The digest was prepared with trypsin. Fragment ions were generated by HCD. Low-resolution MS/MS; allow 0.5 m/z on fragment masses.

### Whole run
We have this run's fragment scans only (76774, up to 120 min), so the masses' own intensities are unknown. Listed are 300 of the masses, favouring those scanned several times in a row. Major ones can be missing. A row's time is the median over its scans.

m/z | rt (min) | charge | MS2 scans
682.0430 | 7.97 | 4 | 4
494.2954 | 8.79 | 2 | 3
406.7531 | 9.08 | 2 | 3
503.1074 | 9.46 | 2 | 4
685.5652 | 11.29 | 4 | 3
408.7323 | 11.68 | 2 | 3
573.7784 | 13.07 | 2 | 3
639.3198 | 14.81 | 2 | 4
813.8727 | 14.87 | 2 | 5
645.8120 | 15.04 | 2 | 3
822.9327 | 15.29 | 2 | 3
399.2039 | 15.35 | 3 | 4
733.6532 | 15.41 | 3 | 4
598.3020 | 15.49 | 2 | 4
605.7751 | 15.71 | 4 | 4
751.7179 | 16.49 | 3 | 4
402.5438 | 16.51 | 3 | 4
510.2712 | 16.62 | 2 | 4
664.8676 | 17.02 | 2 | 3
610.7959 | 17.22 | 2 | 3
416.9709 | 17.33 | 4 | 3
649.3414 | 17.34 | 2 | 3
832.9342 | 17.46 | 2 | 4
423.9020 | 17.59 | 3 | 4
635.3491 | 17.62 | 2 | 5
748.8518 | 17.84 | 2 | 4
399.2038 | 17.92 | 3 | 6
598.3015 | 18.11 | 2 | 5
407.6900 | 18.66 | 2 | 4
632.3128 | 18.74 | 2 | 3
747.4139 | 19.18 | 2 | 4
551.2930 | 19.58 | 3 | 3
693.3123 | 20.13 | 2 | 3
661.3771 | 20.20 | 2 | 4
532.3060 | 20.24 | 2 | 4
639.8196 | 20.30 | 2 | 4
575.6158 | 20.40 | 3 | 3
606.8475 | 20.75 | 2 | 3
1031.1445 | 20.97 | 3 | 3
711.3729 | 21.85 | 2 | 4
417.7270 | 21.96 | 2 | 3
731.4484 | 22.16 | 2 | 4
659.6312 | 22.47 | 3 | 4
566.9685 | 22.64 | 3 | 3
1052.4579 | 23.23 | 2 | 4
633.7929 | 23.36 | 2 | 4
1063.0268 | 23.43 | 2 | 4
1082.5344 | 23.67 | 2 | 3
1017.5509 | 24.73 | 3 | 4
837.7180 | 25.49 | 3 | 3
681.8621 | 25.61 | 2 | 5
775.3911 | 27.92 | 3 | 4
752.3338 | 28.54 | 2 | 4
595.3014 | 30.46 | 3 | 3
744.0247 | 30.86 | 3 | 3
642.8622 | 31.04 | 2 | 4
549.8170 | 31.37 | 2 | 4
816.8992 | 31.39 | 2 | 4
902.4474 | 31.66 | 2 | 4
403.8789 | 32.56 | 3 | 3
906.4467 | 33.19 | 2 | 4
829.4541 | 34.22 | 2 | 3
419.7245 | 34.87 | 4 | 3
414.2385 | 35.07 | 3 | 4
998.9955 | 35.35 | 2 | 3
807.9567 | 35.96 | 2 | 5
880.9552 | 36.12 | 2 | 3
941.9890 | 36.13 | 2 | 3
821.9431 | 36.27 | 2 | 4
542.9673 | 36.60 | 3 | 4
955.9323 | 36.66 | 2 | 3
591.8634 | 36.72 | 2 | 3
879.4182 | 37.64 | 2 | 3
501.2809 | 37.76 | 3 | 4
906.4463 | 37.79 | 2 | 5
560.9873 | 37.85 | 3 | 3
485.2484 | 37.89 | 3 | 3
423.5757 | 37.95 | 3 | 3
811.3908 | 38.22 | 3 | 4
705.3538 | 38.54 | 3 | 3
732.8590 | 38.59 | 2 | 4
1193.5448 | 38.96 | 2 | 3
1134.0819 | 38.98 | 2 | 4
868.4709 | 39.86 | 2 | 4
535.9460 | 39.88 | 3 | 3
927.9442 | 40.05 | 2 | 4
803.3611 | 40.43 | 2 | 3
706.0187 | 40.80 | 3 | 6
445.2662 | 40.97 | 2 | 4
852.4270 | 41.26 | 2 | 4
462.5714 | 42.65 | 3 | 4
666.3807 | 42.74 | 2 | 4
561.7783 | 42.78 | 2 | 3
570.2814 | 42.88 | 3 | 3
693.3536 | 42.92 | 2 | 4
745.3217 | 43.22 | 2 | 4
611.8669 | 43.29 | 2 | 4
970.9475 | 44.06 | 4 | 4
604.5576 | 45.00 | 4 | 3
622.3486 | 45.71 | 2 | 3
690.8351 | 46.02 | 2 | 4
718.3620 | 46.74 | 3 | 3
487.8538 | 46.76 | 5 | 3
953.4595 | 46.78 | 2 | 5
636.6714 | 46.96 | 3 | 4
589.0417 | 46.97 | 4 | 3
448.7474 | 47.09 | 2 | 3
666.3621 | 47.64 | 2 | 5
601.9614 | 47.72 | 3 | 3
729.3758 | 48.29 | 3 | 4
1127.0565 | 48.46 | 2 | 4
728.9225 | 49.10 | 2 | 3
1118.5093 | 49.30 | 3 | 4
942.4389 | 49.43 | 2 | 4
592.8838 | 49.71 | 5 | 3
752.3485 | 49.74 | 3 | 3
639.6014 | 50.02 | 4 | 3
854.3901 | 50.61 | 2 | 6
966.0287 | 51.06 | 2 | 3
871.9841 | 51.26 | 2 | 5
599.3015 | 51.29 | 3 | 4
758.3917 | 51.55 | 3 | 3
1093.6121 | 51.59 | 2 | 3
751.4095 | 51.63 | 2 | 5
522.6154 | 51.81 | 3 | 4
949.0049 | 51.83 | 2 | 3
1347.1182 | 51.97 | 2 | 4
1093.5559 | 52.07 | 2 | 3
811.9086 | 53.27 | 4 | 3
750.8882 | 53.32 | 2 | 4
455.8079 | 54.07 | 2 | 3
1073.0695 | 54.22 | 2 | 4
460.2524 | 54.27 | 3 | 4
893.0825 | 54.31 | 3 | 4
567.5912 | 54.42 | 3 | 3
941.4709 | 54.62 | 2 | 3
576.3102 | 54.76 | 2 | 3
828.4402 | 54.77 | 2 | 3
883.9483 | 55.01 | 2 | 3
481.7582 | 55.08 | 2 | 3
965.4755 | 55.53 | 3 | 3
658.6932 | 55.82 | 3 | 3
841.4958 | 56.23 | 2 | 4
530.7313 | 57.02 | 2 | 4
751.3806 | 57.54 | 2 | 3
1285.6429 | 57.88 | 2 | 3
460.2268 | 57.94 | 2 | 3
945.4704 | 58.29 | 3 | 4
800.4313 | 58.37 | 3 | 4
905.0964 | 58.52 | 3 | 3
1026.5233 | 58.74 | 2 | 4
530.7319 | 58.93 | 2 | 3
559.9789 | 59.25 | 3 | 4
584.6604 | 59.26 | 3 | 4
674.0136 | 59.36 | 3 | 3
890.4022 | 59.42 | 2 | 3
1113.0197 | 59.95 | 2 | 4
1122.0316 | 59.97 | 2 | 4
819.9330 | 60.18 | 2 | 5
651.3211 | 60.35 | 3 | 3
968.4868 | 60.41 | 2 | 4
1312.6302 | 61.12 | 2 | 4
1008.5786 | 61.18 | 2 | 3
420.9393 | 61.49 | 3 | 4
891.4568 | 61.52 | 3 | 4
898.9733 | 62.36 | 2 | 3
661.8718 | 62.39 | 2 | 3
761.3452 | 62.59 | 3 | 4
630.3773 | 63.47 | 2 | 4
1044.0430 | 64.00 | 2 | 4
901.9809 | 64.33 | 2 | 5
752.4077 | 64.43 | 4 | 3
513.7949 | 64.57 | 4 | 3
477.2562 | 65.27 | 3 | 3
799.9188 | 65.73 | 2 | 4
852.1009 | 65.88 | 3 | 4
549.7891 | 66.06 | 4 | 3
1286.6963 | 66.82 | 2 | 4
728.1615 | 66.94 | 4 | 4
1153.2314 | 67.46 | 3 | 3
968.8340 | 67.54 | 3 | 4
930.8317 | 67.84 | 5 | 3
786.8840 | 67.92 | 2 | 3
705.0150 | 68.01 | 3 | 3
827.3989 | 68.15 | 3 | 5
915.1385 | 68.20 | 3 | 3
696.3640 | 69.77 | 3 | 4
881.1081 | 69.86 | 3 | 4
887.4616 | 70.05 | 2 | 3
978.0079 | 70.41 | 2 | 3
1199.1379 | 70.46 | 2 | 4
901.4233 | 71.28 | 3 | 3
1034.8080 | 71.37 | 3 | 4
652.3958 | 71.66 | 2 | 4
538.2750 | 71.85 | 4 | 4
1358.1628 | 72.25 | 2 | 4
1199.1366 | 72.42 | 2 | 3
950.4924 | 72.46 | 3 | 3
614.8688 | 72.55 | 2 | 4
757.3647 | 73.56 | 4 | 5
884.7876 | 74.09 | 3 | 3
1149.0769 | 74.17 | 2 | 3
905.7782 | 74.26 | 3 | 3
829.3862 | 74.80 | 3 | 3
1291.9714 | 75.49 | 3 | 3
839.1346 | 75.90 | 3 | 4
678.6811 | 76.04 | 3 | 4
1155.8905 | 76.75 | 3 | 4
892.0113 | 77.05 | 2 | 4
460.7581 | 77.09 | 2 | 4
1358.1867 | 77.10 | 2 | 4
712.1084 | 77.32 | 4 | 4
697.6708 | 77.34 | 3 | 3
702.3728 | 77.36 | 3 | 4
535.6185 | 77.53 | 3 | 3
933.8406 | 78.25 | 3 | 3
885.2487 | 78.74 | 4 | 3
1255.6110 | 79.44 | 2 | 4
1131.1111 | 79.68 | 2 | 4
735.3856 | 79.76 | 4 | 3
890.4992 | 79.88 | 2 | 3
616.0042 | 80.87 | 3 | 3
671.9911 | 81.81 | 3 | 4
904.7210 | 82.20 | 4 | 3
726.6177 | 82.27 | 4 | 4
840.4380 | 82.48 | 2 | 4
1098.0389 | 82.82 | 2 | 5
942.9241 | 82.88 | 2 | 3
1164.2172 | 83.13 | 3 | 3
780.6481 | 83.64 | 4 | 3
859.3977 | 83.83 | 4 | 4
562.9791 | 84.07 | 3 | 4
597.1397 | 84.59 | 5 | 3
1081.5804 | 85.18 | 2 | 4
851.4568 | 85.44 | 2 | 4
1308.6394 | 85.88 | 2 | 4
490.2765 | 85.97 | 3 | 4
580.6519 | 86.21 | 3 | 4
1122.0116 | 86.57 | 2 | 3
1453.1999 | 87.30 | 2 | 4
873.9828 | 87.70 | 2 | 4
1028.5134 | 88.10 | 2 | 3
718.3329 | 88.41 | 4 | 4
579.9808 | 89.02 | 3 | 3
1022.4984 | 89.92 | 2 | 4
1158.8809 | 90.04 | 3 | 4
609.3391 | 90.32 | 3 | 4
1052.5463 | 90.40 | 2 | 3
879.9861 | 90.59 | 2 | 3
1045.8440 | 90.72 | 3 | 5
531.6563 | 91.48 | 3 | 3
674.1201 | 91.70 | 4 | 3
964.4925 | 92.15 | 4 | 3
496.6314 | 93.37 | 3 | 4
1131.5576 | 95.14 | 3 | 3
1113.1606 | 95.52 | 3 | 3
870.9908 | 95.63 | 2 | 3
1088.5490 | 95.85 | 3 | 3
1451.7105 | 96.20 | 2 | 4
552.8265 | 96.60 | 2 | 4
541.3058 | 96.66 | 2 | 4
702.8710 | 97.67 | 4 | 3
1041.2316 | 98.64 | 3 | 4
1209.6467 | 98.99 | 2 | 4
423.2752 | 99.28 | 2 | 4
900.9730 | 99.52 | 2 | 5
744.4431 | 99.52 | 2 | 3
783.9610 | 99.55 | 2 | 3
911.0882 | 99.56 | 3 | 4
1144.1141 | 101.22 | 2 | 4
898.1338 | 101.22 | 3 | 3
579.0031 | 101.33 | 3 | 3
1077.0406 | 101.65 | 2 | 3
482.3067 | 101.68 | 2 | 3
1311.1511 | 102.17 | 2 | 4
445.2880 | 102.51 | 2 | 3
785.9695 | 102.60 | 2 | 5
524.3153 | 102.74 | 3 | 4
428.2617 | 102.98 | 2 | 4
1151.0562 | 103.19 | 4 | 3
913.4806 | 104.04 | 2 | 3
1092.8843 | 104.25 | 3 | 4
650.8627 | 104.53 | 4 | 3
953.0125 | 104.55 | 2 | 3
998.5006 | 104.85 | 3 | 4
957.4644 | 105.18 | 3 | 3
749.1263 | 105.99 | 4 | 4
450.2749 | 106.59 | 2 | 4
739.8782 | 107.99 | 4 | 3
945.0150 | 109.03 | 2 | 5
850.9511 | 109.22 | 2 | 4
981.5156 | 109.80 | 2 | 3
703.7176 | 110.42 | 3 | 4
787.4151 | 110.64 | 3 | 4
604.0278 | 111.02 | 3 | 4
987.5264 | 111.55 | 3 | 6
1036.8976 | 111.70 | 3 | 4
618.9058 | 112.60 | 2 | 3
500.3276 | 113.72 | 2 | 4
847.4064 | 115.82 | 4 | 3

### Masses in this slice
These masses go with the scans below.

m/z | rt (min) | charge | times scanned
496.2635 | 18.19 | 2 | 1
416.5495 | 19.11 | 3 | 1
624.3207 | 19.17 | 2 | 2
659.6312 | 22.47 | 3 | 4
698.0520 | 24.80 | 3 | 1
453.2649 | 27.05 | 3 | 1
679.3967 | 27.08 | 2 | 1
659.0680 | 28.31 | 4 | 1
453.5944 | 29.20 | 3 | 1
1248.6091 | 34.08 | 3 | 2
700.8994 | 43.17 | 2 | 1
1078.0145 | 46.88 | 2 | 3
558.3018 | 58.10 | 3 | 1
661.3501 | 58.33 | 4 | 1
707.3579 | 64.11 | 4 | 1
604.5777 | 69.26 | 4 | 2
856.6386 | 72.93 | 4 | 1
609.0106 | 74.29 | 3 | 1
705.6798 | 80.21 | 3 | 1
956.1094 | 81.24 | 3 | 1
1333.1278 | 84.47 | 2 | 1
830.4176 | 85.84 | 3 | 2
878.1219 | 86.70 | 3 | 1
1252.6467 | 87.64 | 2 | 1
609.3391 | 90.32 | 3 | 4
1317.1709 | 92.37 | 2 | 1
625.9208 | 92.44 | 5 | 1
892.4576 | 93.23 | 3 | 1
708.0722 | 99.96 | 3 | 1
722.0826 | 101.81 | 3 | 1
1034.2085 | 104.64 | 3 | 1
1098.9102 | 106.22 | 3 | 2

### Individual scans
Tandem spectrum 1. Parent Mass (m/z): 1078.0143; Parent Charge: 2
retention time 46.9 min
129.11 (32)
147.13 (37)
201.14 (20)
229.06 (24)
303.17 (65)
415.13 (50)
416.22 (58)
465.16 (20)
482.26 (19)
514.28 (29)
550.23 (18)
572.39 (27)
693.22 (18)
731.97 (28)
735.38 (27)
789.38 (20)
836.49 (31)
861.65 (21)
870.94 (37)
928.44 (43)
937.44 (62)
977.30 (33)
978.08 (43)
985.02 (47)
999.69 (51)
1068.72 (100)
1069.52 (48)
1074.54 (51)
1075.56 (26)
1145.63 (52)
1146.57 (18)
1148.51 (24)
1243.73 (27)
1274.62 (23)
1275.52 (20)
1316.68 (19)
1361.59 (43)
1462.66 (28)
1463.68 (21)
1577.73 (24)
Marked peaks:
147.13: y1+
303.17: y3+
416.22: y4+
572.39: y6+
735.38: y7+
836.49: y8+
937.44: y9+
1074.54: y10+
1145.63: y11+
1274.62: y12+
1361.59: y13+
1462.66: y14+
731.97: y14++
1577.73: y15+
789.38: y15++
870.94: y16++
928.44: y17++
985.02: y18++
415.13: b4+
693.22: b6+
129.11: y1-H2O+
229.06: y2-NH3+
550.23: a5+
1068.72: parent-H2O++
1075.56: y10+ M+1
1146.57: y11+ M+1
1275.52: y12+ M+1
1463.68: y14+ M+1
Rank 1: ADIDYN[Deamidated]TSEAHTTYGVIGVK (prob. 0.99)

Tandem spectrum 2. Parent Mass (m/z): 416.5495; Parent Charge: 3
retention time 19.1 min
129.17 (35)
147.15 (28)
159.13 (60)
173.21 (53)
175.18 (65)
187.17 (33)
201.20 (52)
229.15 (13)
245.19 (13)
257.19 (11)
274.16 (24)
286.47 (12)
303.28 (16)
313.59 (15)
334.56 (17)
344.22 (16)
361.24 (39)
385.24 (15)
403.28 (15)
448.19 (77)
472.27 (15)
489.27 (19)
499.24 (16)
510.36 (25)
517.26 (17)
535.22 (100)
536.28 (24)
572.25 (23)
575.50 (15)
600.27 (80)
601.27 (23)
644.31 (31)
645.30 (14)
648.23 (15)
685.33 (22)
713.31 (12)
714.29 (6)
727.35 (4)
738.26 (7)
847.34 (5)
Marked peaks:
175.18: y1+
361.24: y3+
448.19: y4+
535.22: y5+
648.23: y6+
510.36: y9++
229.15: b2+
385.24: b3+
472.27: b4+
600.27: b5+
713.31: b6+
344.22: y3-NH3+
517.26: y5-H2O+
201.20: a2+
536.28: y5+ M+1
601.27: b5+ M+1
714.29: b6+ M+1
Rank 1: DLRSQLSSGER (prob. 0.99)

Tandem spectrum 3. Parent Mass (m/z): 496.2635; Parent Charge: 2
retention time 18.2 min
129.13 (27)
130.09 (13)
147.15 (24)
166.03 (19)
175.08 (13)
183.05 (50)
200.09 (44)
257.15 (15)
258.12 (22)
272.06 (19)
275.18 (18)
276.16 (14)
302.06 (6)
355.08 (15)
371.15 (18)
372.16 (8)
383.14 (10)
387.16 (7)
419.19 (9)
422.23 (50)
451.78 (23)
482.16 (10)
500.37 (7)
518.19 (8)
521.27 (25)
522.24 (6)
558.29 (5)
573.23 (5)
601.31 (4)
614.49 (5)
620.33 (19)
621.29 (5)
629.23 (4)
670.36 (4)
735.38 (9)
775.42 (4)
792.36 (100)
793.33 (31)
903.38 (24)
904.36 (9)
Marked peaks:
147.15: y1+
275.18: y2+
422.23: y3+
521.27: y4+
620.33: y5+
735.38: y6+
792.36: y7+
200.09: b2+
257.15: b3+
372.16: b4+
129.13: y1-H2O+
258.12: y2-NH3+
775.42: y7-NH3+
903.38: y8-NH3+
451.78: y8-H2O++
183.05: b2-NH3+
355.08: b4-NH3+
522.24: y4+ M+1
621.29: y5+ M+1
793.33: y7+ M+1
904.36: y8-NH3+ M+1
Rank 1: AQGDVVFQK (prob. 0.99)

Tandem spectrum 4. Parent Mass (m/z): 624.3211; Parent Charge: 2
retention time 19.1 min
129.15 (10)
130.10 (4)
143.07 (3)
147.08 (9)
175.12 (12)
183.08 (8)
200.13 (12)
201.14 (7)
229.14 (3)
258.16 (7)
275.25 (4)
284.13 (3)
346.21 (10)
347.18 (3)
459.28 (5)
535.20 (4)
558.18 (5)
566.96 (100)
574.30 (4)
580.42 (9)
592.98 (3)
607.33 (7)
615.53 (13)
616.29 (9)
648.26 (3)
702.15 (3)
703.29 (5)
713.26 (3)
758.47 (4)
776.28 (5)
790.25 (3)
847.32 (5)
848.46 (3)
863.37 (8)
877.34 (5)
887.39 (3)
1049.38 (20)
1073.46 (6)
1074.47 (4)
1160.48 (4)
Same neutral mass as scan 2, at another charge and at about the same time. The peaks in common include that scan's b2+, b6+, y1+, y5+ and y6+.
Marked peaks:
175.12: y1+
535.20: y5+
648.26: y6+
776.28: y7+
863.37: y8+
566.96: y10++
229.14: b2+
713.26: b6+
887.39: b8+
1073.46: b10+
758.47: y7-H2O+
615.53: parent-H2O++
1074.47: b10+ M+1
Rank 1: DLRSQLSSGER (prob. 0.99)

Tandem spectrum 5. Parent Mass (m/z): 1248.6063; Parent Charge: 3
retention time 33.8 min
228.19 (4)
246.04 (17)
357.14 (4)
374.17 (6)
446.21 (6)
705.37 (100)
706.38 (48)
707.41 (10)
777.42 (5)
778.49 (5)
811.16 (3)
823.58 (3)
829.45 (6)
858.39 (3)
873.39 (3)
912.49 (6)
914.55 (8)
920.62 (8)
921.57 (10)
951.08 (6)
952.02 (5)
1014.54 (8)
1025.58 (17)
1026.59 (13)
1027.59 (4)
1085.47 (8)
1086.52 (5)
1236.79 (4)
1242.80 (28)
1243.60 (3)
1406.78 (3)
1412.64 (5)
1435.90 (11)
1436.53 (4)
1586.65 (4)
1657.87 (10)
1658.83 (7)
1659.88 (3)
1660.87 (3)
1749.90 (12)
Marked peaks:
246.04: y2+
823.58: y14++
1014.54: y18++
1435.90: y25++
873.39: b9+
858.39: b16++
228.19: y2-H2O+
Rank 1: SGQAETLADHEGRHLLPSVVHYQQQGHSVGYDAR at M+1 (prob. 0.35)

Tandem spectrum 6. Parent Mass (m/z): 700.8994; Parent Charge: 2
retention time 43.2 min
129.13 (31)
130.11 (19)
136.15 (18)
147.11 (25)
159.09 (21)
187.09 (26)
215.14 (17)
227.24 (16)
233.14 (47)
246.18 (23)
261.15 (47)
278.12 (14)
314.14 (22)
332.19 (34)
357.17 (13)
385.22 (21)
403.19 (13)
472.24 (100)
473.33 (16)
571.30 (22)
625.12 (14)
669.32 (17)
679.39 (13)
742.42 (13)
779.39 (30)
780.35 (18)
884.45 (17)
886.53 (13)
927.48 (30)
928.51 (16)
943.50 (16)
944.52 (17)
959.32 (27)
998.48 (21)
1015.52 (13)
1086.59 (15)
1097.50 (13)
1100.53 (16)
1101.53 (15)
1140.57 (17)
Marked peaks:
147.11: y1+
246.18: y2+
472.24: y4+
571.30: y5+
742.42: y6+
927.48: y8+
998.48: y9+
1140.57: y11+
261.15: b2+
332.19: b3+
403.19: b4+
129.13: y1-H2O+
357.17: y3-H2O+
314.14: b3-H2O+
385.22: b4-H2O+
233.14: a2+
473.33: y4+ M+1
928.51: y8+ M+1
Rank 1: LFAAAGQK[Carbamyl]VPEVK (prob. 0.90)

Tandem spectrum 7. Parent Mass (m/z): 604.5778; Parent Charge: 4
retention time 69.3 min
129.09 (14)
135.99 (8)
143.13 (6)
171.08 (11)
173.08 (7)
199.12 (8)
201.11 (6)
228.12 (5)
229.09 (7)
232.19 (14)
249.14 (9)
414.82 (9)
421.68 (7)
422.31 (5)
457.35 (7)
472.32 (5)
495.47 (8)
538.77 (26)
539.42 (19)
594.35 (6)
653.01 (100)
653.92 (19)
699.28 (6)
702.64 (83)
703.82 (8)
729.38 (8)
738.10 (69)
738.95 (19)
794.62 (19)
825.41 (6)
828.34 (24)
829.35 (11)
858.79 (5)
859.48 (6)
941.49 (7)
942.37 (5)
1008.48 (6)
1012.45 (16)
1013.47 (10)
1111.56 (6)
Marked peaks: none
Rank 1: unidentified

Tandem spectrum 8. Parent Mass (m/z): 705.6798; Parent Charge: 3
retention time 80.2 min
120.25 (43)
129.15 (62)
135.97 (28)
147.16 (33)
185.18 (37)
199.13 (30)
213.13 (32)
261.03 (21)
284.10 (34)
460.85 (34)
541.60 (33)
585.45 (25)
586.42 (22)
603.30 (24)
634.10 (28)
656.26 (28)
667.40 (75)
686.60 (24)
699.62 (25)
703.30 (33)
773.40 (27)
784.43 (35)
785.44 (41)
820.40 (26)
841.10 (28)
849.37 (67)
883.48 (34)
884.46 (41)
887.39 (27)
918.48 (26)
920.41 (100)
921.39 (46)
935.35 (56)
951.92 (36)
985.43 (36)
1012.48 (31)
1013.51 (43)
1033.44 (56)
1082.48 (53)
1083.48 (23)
Marked peaks:
147.16: y1+
820.40: y7+
935.35: y8+
1082.48: y9+
541.60: y9++
634.10: y11++
841.10: y15++
667.40: y17+++
849.37: b7+
920.41: b8+
460.85: b8++
1033.44: b9+
985.43: b17++
129.15: y1-H2O+
261.03: b2-H2O+
603.30: b5-H2O+
699.62: parent-H2O+++
120.25: immonium F
135.97: immonium Y
921.39: b8+ M+1
1083.48: y9+ M+1
Rank 1: DYRDAIDALFDANRFGQK (prob. 0.99)

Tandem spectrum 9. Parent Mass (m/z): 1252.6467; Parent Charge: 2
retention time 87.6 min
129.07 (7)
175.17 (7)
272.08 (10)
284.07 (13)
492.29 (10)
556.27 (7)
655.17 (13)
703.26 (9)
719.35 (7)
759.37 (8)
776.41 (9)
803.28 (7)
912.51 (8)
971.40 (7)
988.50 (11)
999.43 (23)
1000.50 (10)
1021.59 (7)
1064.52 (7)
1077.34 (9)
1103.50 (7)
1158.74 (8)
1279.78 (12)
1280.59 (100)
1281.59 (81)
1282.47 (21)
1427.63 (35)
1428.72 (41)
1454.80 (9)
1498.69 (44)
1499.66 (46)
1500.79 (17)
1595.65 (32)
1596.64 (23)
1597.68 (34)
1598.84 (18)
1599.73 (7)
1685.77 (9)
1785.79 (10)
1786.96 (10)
Marked peaks:
175.17: y1+
272.08: y2+
492.29: y4+
655.17: y5+
912.51: y8+
999.43: y9+
1280.59: y12+
1427.63: y13+
1498.69: y14+
1597.68: y15+
1785.79: y17+
284.07: b3+
556.27: b6+
719.35: b7+
1077.34: b11+
803.28: b8-NH3+
988.50: b10-H2O+
1000.50: y9+ M+1
1281.59: y12+ M+1
1499.66: y14+ M+1
1598.84: y15+ M+1
1786.96: y17+ M+1
Rank 1: LVAANSYTSVAFPAISTGVYGYPR (prob. 0.99)

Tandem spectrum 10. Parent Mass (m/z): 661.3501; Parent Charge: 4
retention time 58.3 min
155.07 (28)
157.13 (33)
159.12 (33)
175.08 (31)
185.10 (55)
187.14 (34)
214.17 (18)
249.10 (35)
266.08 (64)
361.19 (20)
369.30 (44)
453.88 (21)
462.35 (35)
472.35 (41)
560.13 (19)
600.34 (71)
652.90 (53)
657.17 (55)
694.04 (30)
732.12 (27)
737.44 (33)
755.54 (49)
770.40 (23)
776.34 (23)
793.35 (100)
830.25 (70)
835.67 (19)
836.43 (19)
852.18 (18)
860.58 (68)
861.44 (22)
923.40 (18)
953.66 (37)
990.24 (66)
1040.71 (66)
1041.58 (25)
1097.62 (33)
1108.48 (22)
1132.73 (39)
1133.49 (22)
Marked peaks:
175.08: y1+
472.35: y4+
600.34: y5+
737.44: y6+
369.30: y6++
923.40: y7+
462.35: y7++
560.13: y13+++
990.24: y16++
1040.71: y17++
694.04: y17+++
732.12: y18+++
1132.73: y19++
755.54: y19+++
793.35: y20+++
266.08: b2+
836.43: b8+
860.58: b15++
953.66: b16++
157.13: y1-H2O+
249.10: b2-NH3+
361.19: b3-H2O+ or b7++
657.17: parent-H2O++++
159.12: immonium W
Rank 1: HQLALTGDEDRLQLEWHQALLR (prob. 0.99)

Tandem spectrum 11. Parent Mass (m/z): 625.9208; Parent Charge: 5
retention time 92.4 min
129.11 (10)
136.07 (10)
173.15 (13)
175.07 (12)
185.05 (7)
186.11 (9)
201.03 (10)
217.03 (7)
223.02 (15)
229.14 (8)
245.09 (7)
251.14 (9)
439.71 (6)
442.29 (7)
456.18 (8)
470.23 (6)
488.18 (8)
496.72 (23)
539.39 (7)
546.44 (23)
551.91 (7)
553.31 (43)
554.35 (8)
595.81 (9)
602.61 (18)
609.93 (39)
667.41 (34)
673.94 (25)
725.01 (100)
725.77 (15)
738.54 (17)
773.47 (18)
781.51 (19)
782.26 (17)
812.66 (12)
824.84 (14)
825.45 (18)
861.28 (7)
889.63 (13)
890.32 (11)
Marked peaks:
175.07: y1+
546.44: y9++
667.41: y11++
725.01: y12++
781.51: y13++
824.84: y14++
889.63: y15++
470.23: b4+
496.72: b9++
553.31: b10++
609.93: b11++
738.54: b13++
782.26: b14++
229.14: y2-NH3+
201.03: b2-H2O+
442.29: a4+
673.94: b12++ or y17+++
Rank 1: M[Oxidation]ANHPRPGDIIQESLDELNVSLREFAR at M+2 (prob. 0.85) or MANHPRP[Oxidation]GDIIQESLDELNVSLREFAR at M+2 (prob. 0.10)

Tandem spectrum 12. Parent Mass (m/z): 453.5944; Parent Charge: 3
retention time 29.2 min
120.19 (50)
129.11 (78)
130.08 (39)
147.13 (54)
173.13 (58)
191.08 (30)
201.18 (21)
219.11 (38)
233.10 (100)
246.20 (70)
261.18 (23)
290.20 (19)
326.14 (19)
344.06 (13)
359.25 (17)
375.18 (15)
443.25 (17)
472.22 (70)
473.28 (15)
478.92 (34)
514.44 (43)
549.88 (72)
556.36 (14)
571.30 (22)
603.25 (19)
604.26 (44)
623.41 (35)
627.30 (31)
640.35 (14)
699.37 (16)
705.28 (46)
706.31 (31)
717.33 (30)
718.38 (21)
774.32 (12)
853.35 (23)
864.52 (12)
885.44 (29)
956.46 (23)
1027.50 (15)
Relative to scan 6, the neutral mass is about 42.02 Da lighter. Shared peaks include scan 6's b2+, y1+, y2+, y4+ and y5+. Moved by the same mass: that scan's y8+ to 885.44, y9+ to 956.46.
Marked peaks:
147.13: y1+
246.20: y2+
375.18: y3+
472.22: y4+
571.30: y5+
699.37: y6+
885.44: y8+
443.25: y8++
956.46: y9+
478.92: y9++
1027.50: y10+
514.44: y10++
549.88: y11++
623.41: y12++
261.18: b2+
129.11: y1-H2O+
233.10: a2+
120.19: immonium F
473.28: y4+ M+1
Rank 1: LFAAAGQ[Deamidated]KVPEVK (prob. 0.95)

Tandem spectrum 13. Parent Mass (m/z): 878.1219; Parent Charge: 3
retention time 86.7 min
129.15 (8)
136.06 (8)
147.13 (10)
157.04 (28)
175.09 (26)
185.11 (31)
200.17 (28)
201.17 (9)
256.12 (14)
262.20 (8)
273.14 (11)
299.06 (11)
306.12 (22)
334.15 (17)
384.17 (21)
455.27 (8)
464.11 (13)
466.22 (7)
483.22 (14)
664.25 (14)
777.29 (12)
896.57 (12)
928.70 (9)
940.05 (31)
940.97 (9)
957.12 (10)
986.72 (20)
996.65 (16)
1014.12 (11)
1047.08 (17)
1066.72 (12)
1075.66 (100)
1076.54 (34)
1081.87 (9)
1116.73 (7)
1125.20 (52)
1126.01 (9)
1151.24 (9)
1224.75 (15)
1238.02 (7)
Marked peaks:
147.13: y1+
262.20: y2+
464.11: y4+
664.25: y6+
777.29: y7+
896.57: y17++
940.05: y18++
996.65: y19++
1047.08: y20++
1125.20: y22++
1224.75: y24++
185.11: b2+
256.12: b3+
384.17: b4+
483.22: b5+
928.70: b19++
1066.72: y21-H2O++
1116.73: y22-NH3++
466.22: b5-NH3+
157.04: a2+
455.27: a5+
1075.66: y21++ or y10+
Rank 1: AIAQVGTISANSDETVGKLIAEAMDK (prob. 0.99)

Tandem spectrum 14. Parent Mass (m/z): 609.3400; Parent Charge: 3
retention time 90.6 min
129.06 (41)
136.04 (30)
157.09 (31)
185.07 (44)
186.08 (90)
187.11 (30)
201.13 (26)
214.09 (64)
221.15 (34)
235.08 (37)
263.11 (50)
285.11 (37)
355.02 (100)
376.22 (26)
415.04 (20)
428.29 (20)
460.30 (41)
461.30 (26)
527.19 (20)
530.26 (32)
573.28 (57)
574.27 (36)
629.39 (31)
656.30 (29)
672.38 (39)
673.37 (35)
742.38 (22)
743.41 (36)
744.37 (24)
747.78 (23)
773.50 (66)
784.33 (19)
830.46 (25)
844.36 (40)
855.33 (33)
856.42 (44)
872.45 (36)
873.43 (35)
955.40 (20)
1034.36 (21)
Marked peaks:
460.30: y4+
573.28: y5+
672.38: y6+
743.41: y7+
872.45: y8+
856.42: y16++
214.09: b2+
285.11: b3+
527.19: b5+
656.30: b6+
784.33: b7+
855.33: b8+
129.06: y1-H2O+
201.13: y2-NH3+
186.08: a2+
Rank 1: NVALEEQAVEAVLAK[Carbamyl]AK (prob. 0.90)

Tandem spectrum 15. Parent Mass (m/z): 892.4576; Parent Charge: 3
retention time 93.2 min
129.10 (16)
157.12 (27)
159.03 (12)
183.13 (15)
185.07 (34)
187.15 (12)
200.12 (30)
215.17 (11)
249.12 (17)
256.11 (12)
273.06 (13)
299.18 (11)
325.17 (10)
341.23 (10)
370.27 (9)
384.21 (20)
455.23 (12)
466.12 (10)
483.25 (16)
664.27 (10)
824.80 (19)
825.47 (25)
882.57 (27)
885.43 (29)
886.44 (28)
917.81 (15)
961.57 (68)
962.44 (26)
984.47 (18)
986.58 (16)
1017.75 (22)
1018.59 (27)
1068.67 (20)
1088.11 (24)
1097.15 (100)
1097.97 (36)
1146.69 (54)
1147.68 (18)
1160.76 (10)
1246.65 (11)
Marked peaks: none
Rank 1: unidentified

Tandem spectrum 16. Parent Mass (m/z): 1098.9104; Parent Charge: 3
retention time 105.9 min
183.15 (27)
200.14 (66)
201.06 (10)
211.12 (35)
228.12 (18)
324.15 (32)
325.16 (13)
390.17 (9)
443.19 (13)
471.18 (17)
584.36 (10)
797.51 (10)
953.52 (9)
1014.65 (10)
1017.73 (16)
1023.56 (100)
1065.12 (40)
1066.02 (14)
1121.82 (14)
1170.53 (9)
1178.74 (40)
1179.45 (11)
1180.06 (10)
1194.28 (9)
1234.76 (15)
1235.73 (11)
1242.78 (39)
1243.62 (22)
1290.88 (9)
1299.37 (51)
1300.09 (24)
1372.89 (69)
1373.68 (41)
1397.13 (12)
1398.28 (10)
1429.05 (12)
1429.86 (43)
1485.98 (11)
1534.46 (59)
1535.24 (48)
Marked peaks:
390.17: y4+
797.51: y15++
1014.65: y19++
1065.12: y20++
1121.82: y21++
1178.74: y22++
1242.78: y23++
1299.37: y24++
1372.89: y25++
1429.05: y26++
953.52: y26+++
1485.98: y27++
1534.46: y28++
1023.56: y28+++
228.12: b2+
211.12: b2-NH3+
200.14: a2+ or y2-H2O+
Rank 1: NIPLLFLQNITGFMVGRD[Methyl]YEAEGIAKDGAK (prob. 0.15) or NIPLLFLQNITGFMVGRDYE[Methyl]AEGIAKDGAK (prob. 0.05) or NIPLLFLQNITGFMVGRDYEAE[Methyl]GIAKDGAK (prob. 0.05)

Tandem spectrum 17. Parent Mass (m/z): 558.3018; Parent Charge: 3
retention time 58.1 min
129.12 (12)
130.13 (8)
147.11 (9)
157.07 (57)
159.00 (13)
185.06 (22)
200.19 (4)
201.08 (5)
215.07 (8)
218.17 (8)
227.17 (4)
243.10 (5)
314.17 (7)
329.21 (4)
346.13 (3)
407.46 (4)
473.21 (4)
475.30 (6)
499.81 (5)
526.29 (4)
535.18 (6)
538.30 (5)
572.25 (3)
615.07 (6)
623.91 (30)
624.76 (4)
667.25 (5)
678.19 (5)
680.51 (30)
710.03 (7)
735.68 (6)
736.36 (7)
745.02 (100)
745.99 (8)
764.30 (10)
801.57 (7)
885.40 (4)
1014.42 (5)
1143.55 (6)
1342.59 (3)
Marked peaks:
147.11: y1+
218.17: y2+
346.13: y3+
475.30: y4+
623.91: y10++
745.02: y12++
801.57: y13++
185.06: b2+
314.17: b3+
764.30: b13++
129.12: y1-H2O+
200.19: y2-H2O+
201.08: y2-NH3+
329.21: y3-NH3+
526.29: b9-H2O++
157.07: a2+
680.51: y11++ or b6+
Rank 1: ALELPRELFEEQAK (prob. 0.99)

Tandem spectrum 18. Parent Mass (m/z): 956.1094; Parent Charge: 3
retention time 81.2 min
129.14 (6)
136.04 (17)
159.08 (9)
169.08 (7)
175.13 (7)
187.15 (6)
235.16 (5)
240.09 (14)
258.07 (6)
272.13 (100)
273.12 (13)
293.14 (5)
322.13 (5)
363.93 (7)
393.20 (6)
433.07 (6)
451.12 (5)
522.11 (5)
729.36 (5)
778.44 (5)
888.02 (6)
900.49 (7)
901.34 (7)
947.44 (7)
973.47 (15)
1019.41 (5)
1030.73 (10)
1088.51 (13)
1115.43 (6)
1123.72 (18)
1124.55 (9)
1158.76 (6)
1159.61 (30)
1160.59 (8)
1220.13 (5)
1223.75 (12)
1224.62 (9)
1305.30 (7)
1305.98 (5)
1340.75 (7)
Marked peaks:
175.13: y1+
272.13: y2+
729.36: y6+
973.47: y17++
1030.73: y18++
1123.72: y20++
1223.75: y22++
1305.30: y23++
1340.75: y24++
187.15: b2+
258.07: b3+
169.08: b2-H2O+
240.09: b3-H2O+
393.20: a4+
136.04: immonium Y
159.08: immonium W
Rank 1: VSAYEAADDGLNMTWAPMVDVSRDPR (prob. 0.90)

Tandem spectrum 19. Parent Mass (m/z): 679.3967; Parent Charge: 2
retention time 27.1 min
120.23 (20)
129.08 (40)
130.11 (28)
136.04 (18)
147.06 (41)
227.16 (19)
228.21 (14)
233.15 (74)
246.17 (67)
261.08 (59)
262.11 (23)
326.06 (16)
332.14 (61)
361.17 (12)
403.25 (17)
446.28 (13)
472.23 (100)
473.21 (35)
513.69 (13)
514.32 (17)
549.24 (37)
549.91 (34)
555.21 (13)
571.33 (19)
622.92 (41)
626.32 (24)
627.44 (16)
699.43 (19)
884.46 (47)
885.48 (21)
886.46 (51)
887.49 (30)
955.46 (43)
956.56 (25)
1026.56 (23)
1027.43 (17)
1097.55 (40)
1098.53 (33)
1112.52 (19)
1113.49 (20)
Relative to scan 12, the neutral mass is about 0.98 Da lighter. Shared peaks include scan 12's b2+, y1+, y2+, y4+, y5+, y6+ and y12++.
Marked peaks:
147.06: y1+
246.17: y2+
472.23: y4+
571.33: y5+
699.43: y6+
884.46: y8+
955.46: y9+
1026.56: y10+
513.69: y10++
1097.55: y11+
549.24: y11++
622.92: y12++
261.08: b2+
332.14: b3+
403.25: b4+
886.46: b9+
1112.52: b11+
129.08: y1-H2O+
233.15: a2+
446.28: a5+
120.23: immonium F
473.21: y4+ M+1
885.48: y8+ M+1
887.49: b9+ M+1
956.56: y9+ M+1
1027.43: y10+ M+1
1098.53: y11+ M+1
Rank 1: LFAAAGQKVPEVK (prob. 0.99)

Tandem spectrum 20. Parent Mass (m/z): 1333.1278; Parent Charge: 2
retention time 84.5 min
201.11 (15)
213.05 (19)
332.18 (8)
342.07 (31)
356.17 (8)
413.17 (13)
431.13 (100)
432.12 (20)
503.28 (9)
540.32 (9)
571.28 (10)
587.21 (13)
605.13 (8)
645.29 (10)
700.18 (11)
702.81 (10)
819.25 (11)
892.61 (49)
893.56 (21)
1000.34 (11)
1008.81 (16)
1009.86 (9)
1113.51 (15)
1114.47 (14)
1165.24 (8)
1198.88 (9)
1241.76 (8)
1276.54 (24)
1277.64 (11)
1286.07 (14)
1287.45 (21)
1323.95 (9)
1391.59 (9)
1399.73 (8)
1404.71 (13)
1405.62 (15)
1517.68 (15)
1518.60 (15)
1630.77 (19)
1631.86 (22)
Marked peaks:
431.13: y4+
819.25: y8+
540.32: b5+
1000.34: b9+
1113.51: b10+
1276.54: b11+
1404.71: b12+
702.81: b12++
1517.68: b13+
1630.77: b14+
201.11: y2-H2O+
413.17: y4-H2O+
700.18: y7-H2O+
1323.95: parent-H2O++
432.12: y4+ M+1
1277.64: b11+ M+1
1518.60: b13+ M+1
1631.86: b14+ M+1
Rank 1: LRAAQSDEELYQIITDTEGTPDEA (prob. 0.90)

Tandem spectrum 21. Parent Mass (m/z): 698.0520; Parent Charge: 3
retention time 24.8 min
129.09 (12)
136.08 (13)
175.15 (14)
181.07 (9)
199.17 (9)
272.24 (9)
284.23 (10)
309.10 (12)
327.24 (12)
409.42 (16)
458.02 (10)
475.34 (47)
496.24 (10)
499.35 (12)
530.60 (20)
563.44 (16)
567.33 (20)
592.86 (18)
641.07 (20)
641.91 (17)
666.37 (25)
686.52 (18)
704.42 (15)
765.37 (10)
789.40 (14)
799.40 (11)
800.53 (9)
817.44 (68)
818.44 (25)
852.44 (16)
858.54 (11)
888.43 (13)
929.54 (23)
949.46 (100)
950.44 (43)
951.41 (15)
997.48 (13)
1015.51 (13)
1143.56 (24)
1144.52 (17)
Marked peaks:
175.15: y1+
272.24: y2+
496.24: y4+
567.33: y5+
284.23: y5++
666.37: y6+
765.37: y7+
852.44: y8+
949.46: y9+
475.34: y9++
704.42: b6+
817.44: b7+
409.42: b7++
1015.51: b9+
1143.56: b10+
499.35: b9-H2O++
563.44: b10-H2O++
858.54: b16-H2O++
799.40: b7-H2O+ or b15++
818.44: b7+ M+1
950.44: y9+ M+1
1144.52: b10+ M+1
Rank 1: EHRPALLPTQPSVVAHSPR (prob. 0.99)

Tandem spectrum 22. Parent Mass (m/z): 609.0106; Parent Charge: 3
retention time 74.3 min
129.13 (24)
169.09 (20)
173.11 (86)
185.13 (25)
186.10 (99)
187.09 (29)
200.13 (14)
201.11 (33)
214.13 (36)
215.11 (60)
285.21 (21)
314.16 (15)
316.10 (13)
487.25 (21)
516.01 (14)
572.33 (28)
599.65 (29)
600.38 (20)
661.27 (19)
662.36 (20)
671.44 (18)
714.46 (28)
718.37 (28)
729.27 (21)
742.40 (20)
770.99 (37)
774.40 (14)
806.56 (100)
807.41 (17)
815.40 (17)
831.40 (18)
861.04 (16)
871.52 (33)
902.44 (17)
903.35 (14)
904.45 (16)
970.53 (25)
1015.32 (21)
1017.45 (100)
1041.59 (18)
Marked peaks: none
Rank 1: no peptide assigned

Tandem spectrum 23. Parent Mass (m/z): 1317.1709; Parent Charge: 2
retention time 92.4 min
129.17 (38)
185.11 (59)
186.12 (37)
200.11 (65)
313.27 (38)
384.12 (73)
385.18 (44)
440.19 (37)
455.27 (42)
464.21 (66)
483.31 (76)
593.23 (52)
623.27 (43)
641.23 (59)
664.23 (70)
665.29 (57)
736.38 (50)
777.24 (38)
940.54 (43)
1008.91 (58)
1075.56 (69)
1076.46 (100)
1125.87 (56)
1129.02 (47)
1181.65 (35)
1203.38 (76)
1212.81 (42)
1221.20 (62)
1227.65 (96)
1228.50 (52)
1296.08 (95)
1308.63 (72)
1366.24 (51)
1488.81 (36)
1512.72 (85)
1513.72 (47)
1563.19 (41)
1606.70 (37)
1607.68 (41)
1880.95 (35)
Against scan 13, the neutral mass is about 0.98 Da heavier. The peaks in common include that scan's b2+, b4+, b5+, y4+, y6+, y7+ and y18++.
Marked peaks:
464.21: y4+
593.23: y5+
664.23: y6+
777.24: y7+
1075.56: y10+
1606.70: y15+
940.54: y18++
1125.87: y22++
185.11: b2+
384.12: b4+
483.31: b5+
641.23: b7+
129.17: y1-H2O+
623.27: b7-H2O+
736.38: b8-H2O+
455.27: a5+
1308.63: parent-H2O++
1607.68: y15+ M+1
Rank 1: AIAQVGTISAN[Deamidated]SDETVGKLIAEAMDK (prob. 0.80)

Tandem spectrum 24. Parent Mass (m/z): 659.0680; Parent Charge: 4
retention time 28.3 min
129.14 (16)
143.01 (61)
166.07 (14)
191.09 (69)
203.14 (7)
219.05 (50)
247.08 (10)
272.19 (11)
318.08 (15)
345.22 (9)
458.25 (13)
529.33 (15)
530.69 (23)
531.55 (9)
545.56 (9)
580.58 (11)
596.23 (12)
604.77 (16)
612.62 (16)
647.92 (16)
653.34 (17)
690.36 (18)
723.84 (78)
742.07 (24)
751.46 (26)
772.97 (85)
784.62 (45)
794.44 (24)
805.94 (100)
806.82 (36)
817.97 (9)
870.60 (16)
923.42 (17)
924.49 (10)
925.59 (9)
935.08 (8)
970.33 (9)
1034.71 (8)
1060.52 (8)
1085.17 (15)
Marked peaks:
345.22: y3+
458.25: y4+
529.33: y5+
794.44: y8+
923.42: y9+
1060.52: y10+
530.69: y10++
647.92: y12++
742.07: y14++
870.60: y16++
580.58: y16+++
970.33: y18++
1034.71: y19++
1085.17: y20++
723.84: y20+++
772.97: y21+++
805.94: y22+++
219.05: b2+
318.08: b3+
191.09: a2+
924.49: y9+ M+1
Rank 1: SMVM[Oxidation]TEAQKESTAYHEAGHAIIGR (prob. 0.99)

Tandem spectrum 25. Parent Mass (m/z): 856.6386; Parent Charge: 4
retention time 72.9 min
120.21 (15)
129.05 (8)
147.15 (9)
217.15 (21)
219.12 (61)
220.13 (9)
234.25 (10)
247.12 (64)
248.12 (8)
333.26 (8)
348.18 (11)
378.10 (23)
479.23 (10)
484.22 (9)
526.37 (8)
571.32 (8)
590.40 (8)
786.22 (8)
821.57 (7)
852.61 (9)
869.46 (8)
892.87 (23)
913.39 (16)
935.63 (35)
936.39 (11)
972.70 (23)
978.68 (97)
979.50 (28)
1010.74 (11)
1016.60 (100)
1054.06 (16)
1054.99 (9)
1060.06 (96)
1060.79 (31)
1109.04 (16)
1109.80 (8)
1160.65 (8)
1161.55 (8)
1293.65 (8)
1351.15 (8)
Marked peaks:
147.15: y1+
234.25: y2+
348.18: y3+
479.23: y4+
913.39: y8+
590.40: y10++
821.57: y14++
1160.65: y20++
935.63: y24+++
978.68: y25+++
1016.60: y26+++
1060.06: y27+++
1109.04: y28+++
247.12: b2+
378.10: b3+
129.05: y1-H2O+
217.15: y2-NH3+
1293.65: y22-H2O++
219.12: a2+
120.21: immonium F
Rank 1: VFMIEEAQRPGEYMTAFEDEHGTYIMNSK (prob. 0.99)

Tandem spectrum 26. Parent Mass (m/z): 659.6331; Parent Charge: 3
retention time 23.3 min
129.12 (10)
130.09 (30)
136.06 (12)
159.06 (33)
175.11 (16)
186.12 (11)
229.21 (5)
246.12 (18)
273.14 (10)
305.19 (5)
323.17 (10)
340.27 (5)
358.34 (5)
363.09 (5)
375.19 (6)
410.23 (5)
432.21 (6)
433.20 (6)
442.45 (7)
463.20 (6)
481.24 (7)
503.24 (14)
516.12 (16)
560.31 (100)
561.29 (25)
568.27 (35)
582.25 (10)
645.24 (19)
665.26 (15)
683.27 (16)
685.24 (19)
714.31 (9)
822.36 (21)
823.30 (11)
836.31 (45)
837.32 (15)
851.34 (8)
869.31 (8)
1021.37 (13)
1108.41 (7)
Marked peaks: none
Rank 1: no confident match

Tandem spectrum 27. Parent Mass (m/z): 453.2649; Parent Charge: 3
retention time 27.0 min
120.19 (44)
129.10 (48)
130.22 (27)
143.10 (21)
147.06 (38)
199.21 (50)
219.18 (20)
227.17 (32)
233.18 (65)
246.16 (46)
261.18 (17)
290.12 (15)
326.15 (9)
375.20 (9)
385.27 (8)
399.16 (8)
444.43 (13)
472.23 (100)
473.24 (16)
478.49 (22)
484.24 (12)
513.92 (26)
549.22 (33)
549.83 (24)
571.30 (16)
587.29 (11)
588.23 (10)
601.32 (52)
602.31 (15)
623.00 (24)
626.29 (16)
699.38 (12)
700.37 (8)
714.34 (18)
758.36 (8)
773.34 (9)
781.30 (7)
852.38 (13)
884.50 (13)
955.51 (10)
Same neutral mass as scan 19, in a different charge state and at about the same time. Recurring here: scan 19's y4+, y5+, y6+, y8+, y9+, y10++, y11++ and y12++.
Marked peaks:
147.06: y1+
246.16: y2+
375.20: y3+
472.23: y4+
571.30: y5+
699.38: y6+
884.50: y8+
955.51: y9+
478.49: y9++
513.92: y10++
549.22: y11++
623.00: y12++
261.18: b2+
129.10: y1-H2O+
233.18: a2+
120.19: immonium F
473.24: y4+ M+1
Rank 1: LFAAAGQKVPEVK (prob. 0.99)

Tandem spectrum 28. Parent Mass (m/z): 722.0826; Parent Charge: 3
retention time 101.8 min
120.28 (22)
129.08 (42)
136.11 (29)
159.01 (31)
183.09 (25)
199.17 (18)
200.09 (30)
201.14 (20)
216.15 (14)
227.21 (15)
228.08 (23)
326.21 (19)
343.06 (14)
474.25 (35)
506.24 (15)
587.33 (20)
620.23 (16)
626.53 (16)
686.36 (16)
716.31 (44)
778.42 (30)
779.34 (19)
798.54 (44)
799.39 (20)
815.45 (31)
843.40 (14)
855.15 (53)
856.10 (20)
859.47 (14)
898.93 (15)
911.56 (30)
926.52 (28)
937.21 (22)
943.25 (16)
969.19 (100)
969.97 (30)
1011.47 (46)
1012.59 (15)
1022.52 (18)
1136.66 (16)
Marked peaks:
474.25: y4+
587.33: y5+
686.36: y6+
815.45: y7+
1011.47: y9+
506.24: y9++
798.54: y14++
855.15: y15++
911.56: y16++
969.19: y17++
228.08: b2+
343.06: b3+
326.21: b3-NH3+
778.42: b7-H2O+
926.52: b8-NH3+
1022.52: b9-H2O+
1136.66: b10-NH3+
200.09: a2+
716.31: parent-H2O+++
779.34: b7-H2O+ M+1
1012.59: y9+ M+1
Rank 1: QVDILGK[Acetyl]FPLPVEVIPMAR (prob. 0.65)

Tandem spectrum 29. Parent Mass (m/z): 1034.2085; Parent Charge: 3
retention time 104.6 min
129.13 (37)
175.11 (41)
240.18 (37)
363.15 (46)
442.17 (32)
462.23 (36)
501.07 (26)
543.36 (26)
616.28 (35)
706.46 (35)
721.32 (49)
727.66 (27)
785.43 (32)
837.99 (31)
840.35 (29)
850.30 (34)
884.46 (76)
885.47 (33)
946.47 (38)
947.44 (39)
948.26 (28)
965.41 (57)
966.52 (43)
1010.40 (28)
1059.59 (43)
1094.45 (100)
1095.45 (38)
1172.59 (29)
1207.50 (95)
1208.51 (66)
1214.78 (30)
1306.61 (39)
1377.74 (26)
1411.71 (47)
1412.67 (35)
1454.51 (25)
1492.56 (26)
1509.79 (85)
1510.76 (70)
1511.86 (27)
Marked peaks:
175.11: y1+
363.15: y3+
462.23: y4+
721.32: y7+
850.30: y8+
965.41: y9+
1094.45: y10+
1207.50: y11+
1306.61: y12+
1377.74: y13+
1492.56: y14+
543.36: b5+
785.43: b7+
884.46: b8+
947.44: b19++
1214.78: y24-NH3++
1059.59: b21-H2O++
1454.51: b29-H2O++
885.47: b8+ M+1
966.52: y9+ M+1
1095.45: y10+ M+1
1208.51: y11+ M+1
Rank 1: TDKVVLEVPASADGILDAVLEDEGTTVTSR (prob. 0.90)

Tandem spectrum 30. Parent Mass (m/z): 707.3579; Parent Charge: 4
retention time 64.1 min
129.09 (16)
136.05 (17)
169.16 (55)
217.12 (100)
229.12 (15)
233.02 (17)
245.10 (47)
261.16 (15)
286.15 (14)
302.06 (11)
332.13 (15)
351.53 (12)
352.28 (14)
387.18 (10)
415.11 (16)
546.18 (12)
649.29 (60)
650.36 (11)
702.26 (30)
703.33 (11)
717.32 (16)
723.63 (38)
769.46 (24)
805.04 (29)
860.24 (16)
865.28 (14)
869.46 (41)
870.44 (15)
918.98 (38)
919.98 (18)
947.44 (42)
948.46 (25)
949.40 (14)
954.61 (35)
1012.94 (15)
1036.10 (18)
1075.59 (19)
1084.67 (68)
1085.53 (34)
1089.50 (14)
Marked peaks:
649.29: y6+
947.44: y9+
1075.59: y10+
769.46: y14++
805.04: y15++
869.46: y16++
918.98: y17++
954.61: y18++
1036.10: y19++
1084.67: y20++
723.63: y20+++
245.10: b2+
1089.50: b10+
229.12: y2-NH3+
217.12: a2+
136.05: immonium Y
650.36: y6+ M+1
948.46: y9+ M+1
Rank 1: IMLDGEPYAVEASEFVKP[Oxidation]GKGQAFAR (prob. 0.35)

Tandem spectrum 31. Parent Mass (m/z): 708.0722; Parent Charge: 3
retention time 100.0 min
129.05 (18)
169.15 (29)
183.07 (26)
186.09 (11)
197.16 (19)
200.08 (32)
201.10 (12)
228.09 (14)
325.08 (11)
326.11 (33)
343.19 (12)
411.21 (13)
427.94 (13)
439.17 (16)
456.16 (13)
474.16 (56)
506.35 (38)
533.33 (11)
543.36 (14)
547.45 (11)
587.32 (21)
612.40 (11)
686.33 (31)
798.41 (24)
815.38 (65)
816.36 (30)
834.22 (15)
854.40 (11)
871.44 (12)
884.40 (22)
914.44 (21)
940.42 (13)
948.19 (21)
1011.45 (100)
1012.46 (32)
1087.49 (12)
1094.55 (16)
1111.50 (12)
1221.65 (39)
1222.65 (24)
Marked peaks:
474.16: y4+
587.32: y5+
686.33: y6+
815.38: y7+
914.44: y8+
1011.45: y9+
506.35: y9++
1221.65: y11+
834.22: y15++
948.19: y17++
228.09: b2+
343.19: b3+
456.16: b4+
1111.50: b10+
798.41: y7-NH3+
325.08: b3-H2O+
326.11: b3-NH3+
439.17: b4-NH3+
884.40: b8-NH3+
1094.55: b10-NH3+
547.45: b10-H2O++
200.08: a2+
816.36: y7+ M+1
1012.46: y9+ M+1
1222.65: y11+ M+1
Rank 1: QVDILGKFPLPVEVIPMAR (prob. 0.99)

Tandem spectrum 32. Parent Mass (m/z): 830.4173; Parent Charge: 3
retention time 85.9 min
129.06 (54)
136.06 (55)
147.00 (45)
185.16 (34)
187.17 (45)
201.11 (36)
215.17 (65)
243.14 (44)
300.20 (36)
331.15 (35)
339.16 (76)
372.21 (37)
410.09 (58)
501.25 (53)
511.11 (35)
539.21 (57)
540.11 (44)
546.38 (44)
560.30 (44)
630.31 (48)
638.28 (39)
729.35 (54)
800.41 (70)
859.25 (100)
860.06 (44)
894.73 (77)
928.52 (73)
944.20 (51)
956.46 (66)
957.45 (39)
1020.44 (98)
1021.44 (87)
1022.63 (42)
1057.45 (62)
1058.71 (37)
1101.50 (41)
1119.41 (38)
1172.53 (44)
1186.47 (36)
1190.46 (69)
Marked peaks:
147.00: y1+
331.15: y3+
501.25: y5+
630.31: y6+
729.35: y7+
800.41: y8+
928.52: y9+
1057.45: y10+
1186.47: y11+
944.20: y17++
1058.71: y19++
243.14: b2+
1020.44: b8+
1119.41: b9+
560.30: b9++
1190.46: b10+
129.06: y1-H2O+
Rank 1: ELMDNM[Oxidation]RNVALEEQAVEAVLAK (prob. 0.60) or ELM[Oxidation]DNMRNVALEEQAVEAVLAK (prob. 0.40)

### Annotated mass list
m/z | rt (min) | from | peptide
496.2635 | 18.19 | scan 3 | AQGDVVFQK
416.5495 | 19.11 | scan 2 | DLRSQLSSGER
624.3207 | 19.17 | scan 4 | DLRSQLSSGER
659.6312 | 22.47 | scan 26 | unassigned
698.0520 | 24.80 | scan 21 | EHRPALLPTQPSVVAHSPR
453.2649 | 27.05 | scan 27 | LFAAAGQKVPEVK
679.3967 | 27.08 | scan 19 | LFAAAGQKVPEVK
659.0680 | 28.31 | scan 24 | SMVM[Oxidation]TEAQKESTAYHEAGHAIIGR
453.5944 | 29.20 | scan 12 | LFAAAGQ[Deamidated]KVPEVK
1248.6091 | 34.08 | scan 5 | SGQAETLADHEGRHLLPSVVHYQQQGHSVGYDAR at M+1 (only a guess)
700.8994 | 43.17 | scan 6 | LFAAAGQK[Carbamyl]VPEVK
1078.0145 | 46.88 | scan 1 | ADIDYN[Deamidated]TSEAHTTYGVIGVK
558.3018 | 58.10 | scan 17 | ALELPRELFEEQAK
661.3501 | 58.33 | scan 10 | HQLALTGDEDRLQLEWHQALLR
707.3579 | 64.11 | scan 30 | IMLDGEPYAVEASEFVKP[Oxidation]GKGQAFAR (only a guess)
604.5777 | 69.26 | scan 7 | unassigned
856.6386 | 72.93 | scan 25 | VFMIEEAQRPGEYMTAFEDEHGTYIMNSK
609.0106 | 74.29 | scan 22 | unassigned
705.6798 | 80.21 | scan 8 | DYRDAIDALFDANRFGQK
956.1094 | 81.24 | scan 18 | VSAYEAADDGLNMTWAPMVDVSRDPR
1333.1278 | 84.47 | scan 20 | LRAAQSDEELYQIITDTEGTPDEA
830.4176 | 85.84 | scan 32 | ELMDNM[Oxidation]RNVALEEQAVEAVLAK (site uncertain)
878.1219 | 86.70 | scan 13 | AIAQVGTISANSDETVGKLIAEAMDK
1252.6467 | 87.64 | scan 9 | LVAANSYTSVAFPAISTGVYGYPR
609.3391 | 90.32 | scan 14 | NVALEEQAVEAVLAK[Carbamyl]AK
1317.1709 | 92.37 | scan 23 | AIAQVGTISAN[Deamidated]SDETVGKLIAEAMDK (uncertain)
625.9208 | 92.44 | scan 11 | M[Oxidation]ANHPRPGDIIQESLDELNVSLREFAR at M+2 (site uncertain)
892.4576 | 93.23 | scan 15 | unassigned
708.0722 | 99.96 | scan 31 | QVDILGKFPLPVEVIPMAR
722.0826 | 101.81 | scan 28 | QVDILGK[Acetyl]FPLPVEVIPMAR (uncertain)
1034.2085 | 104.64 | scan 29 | TDKVVLEVPASADGILDAVLEDEGTTVTSR
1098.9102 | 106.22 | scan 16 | NIPLLFLQNITGFMVGRD[Methyl]YEAEGIAKDGAK (only a guess)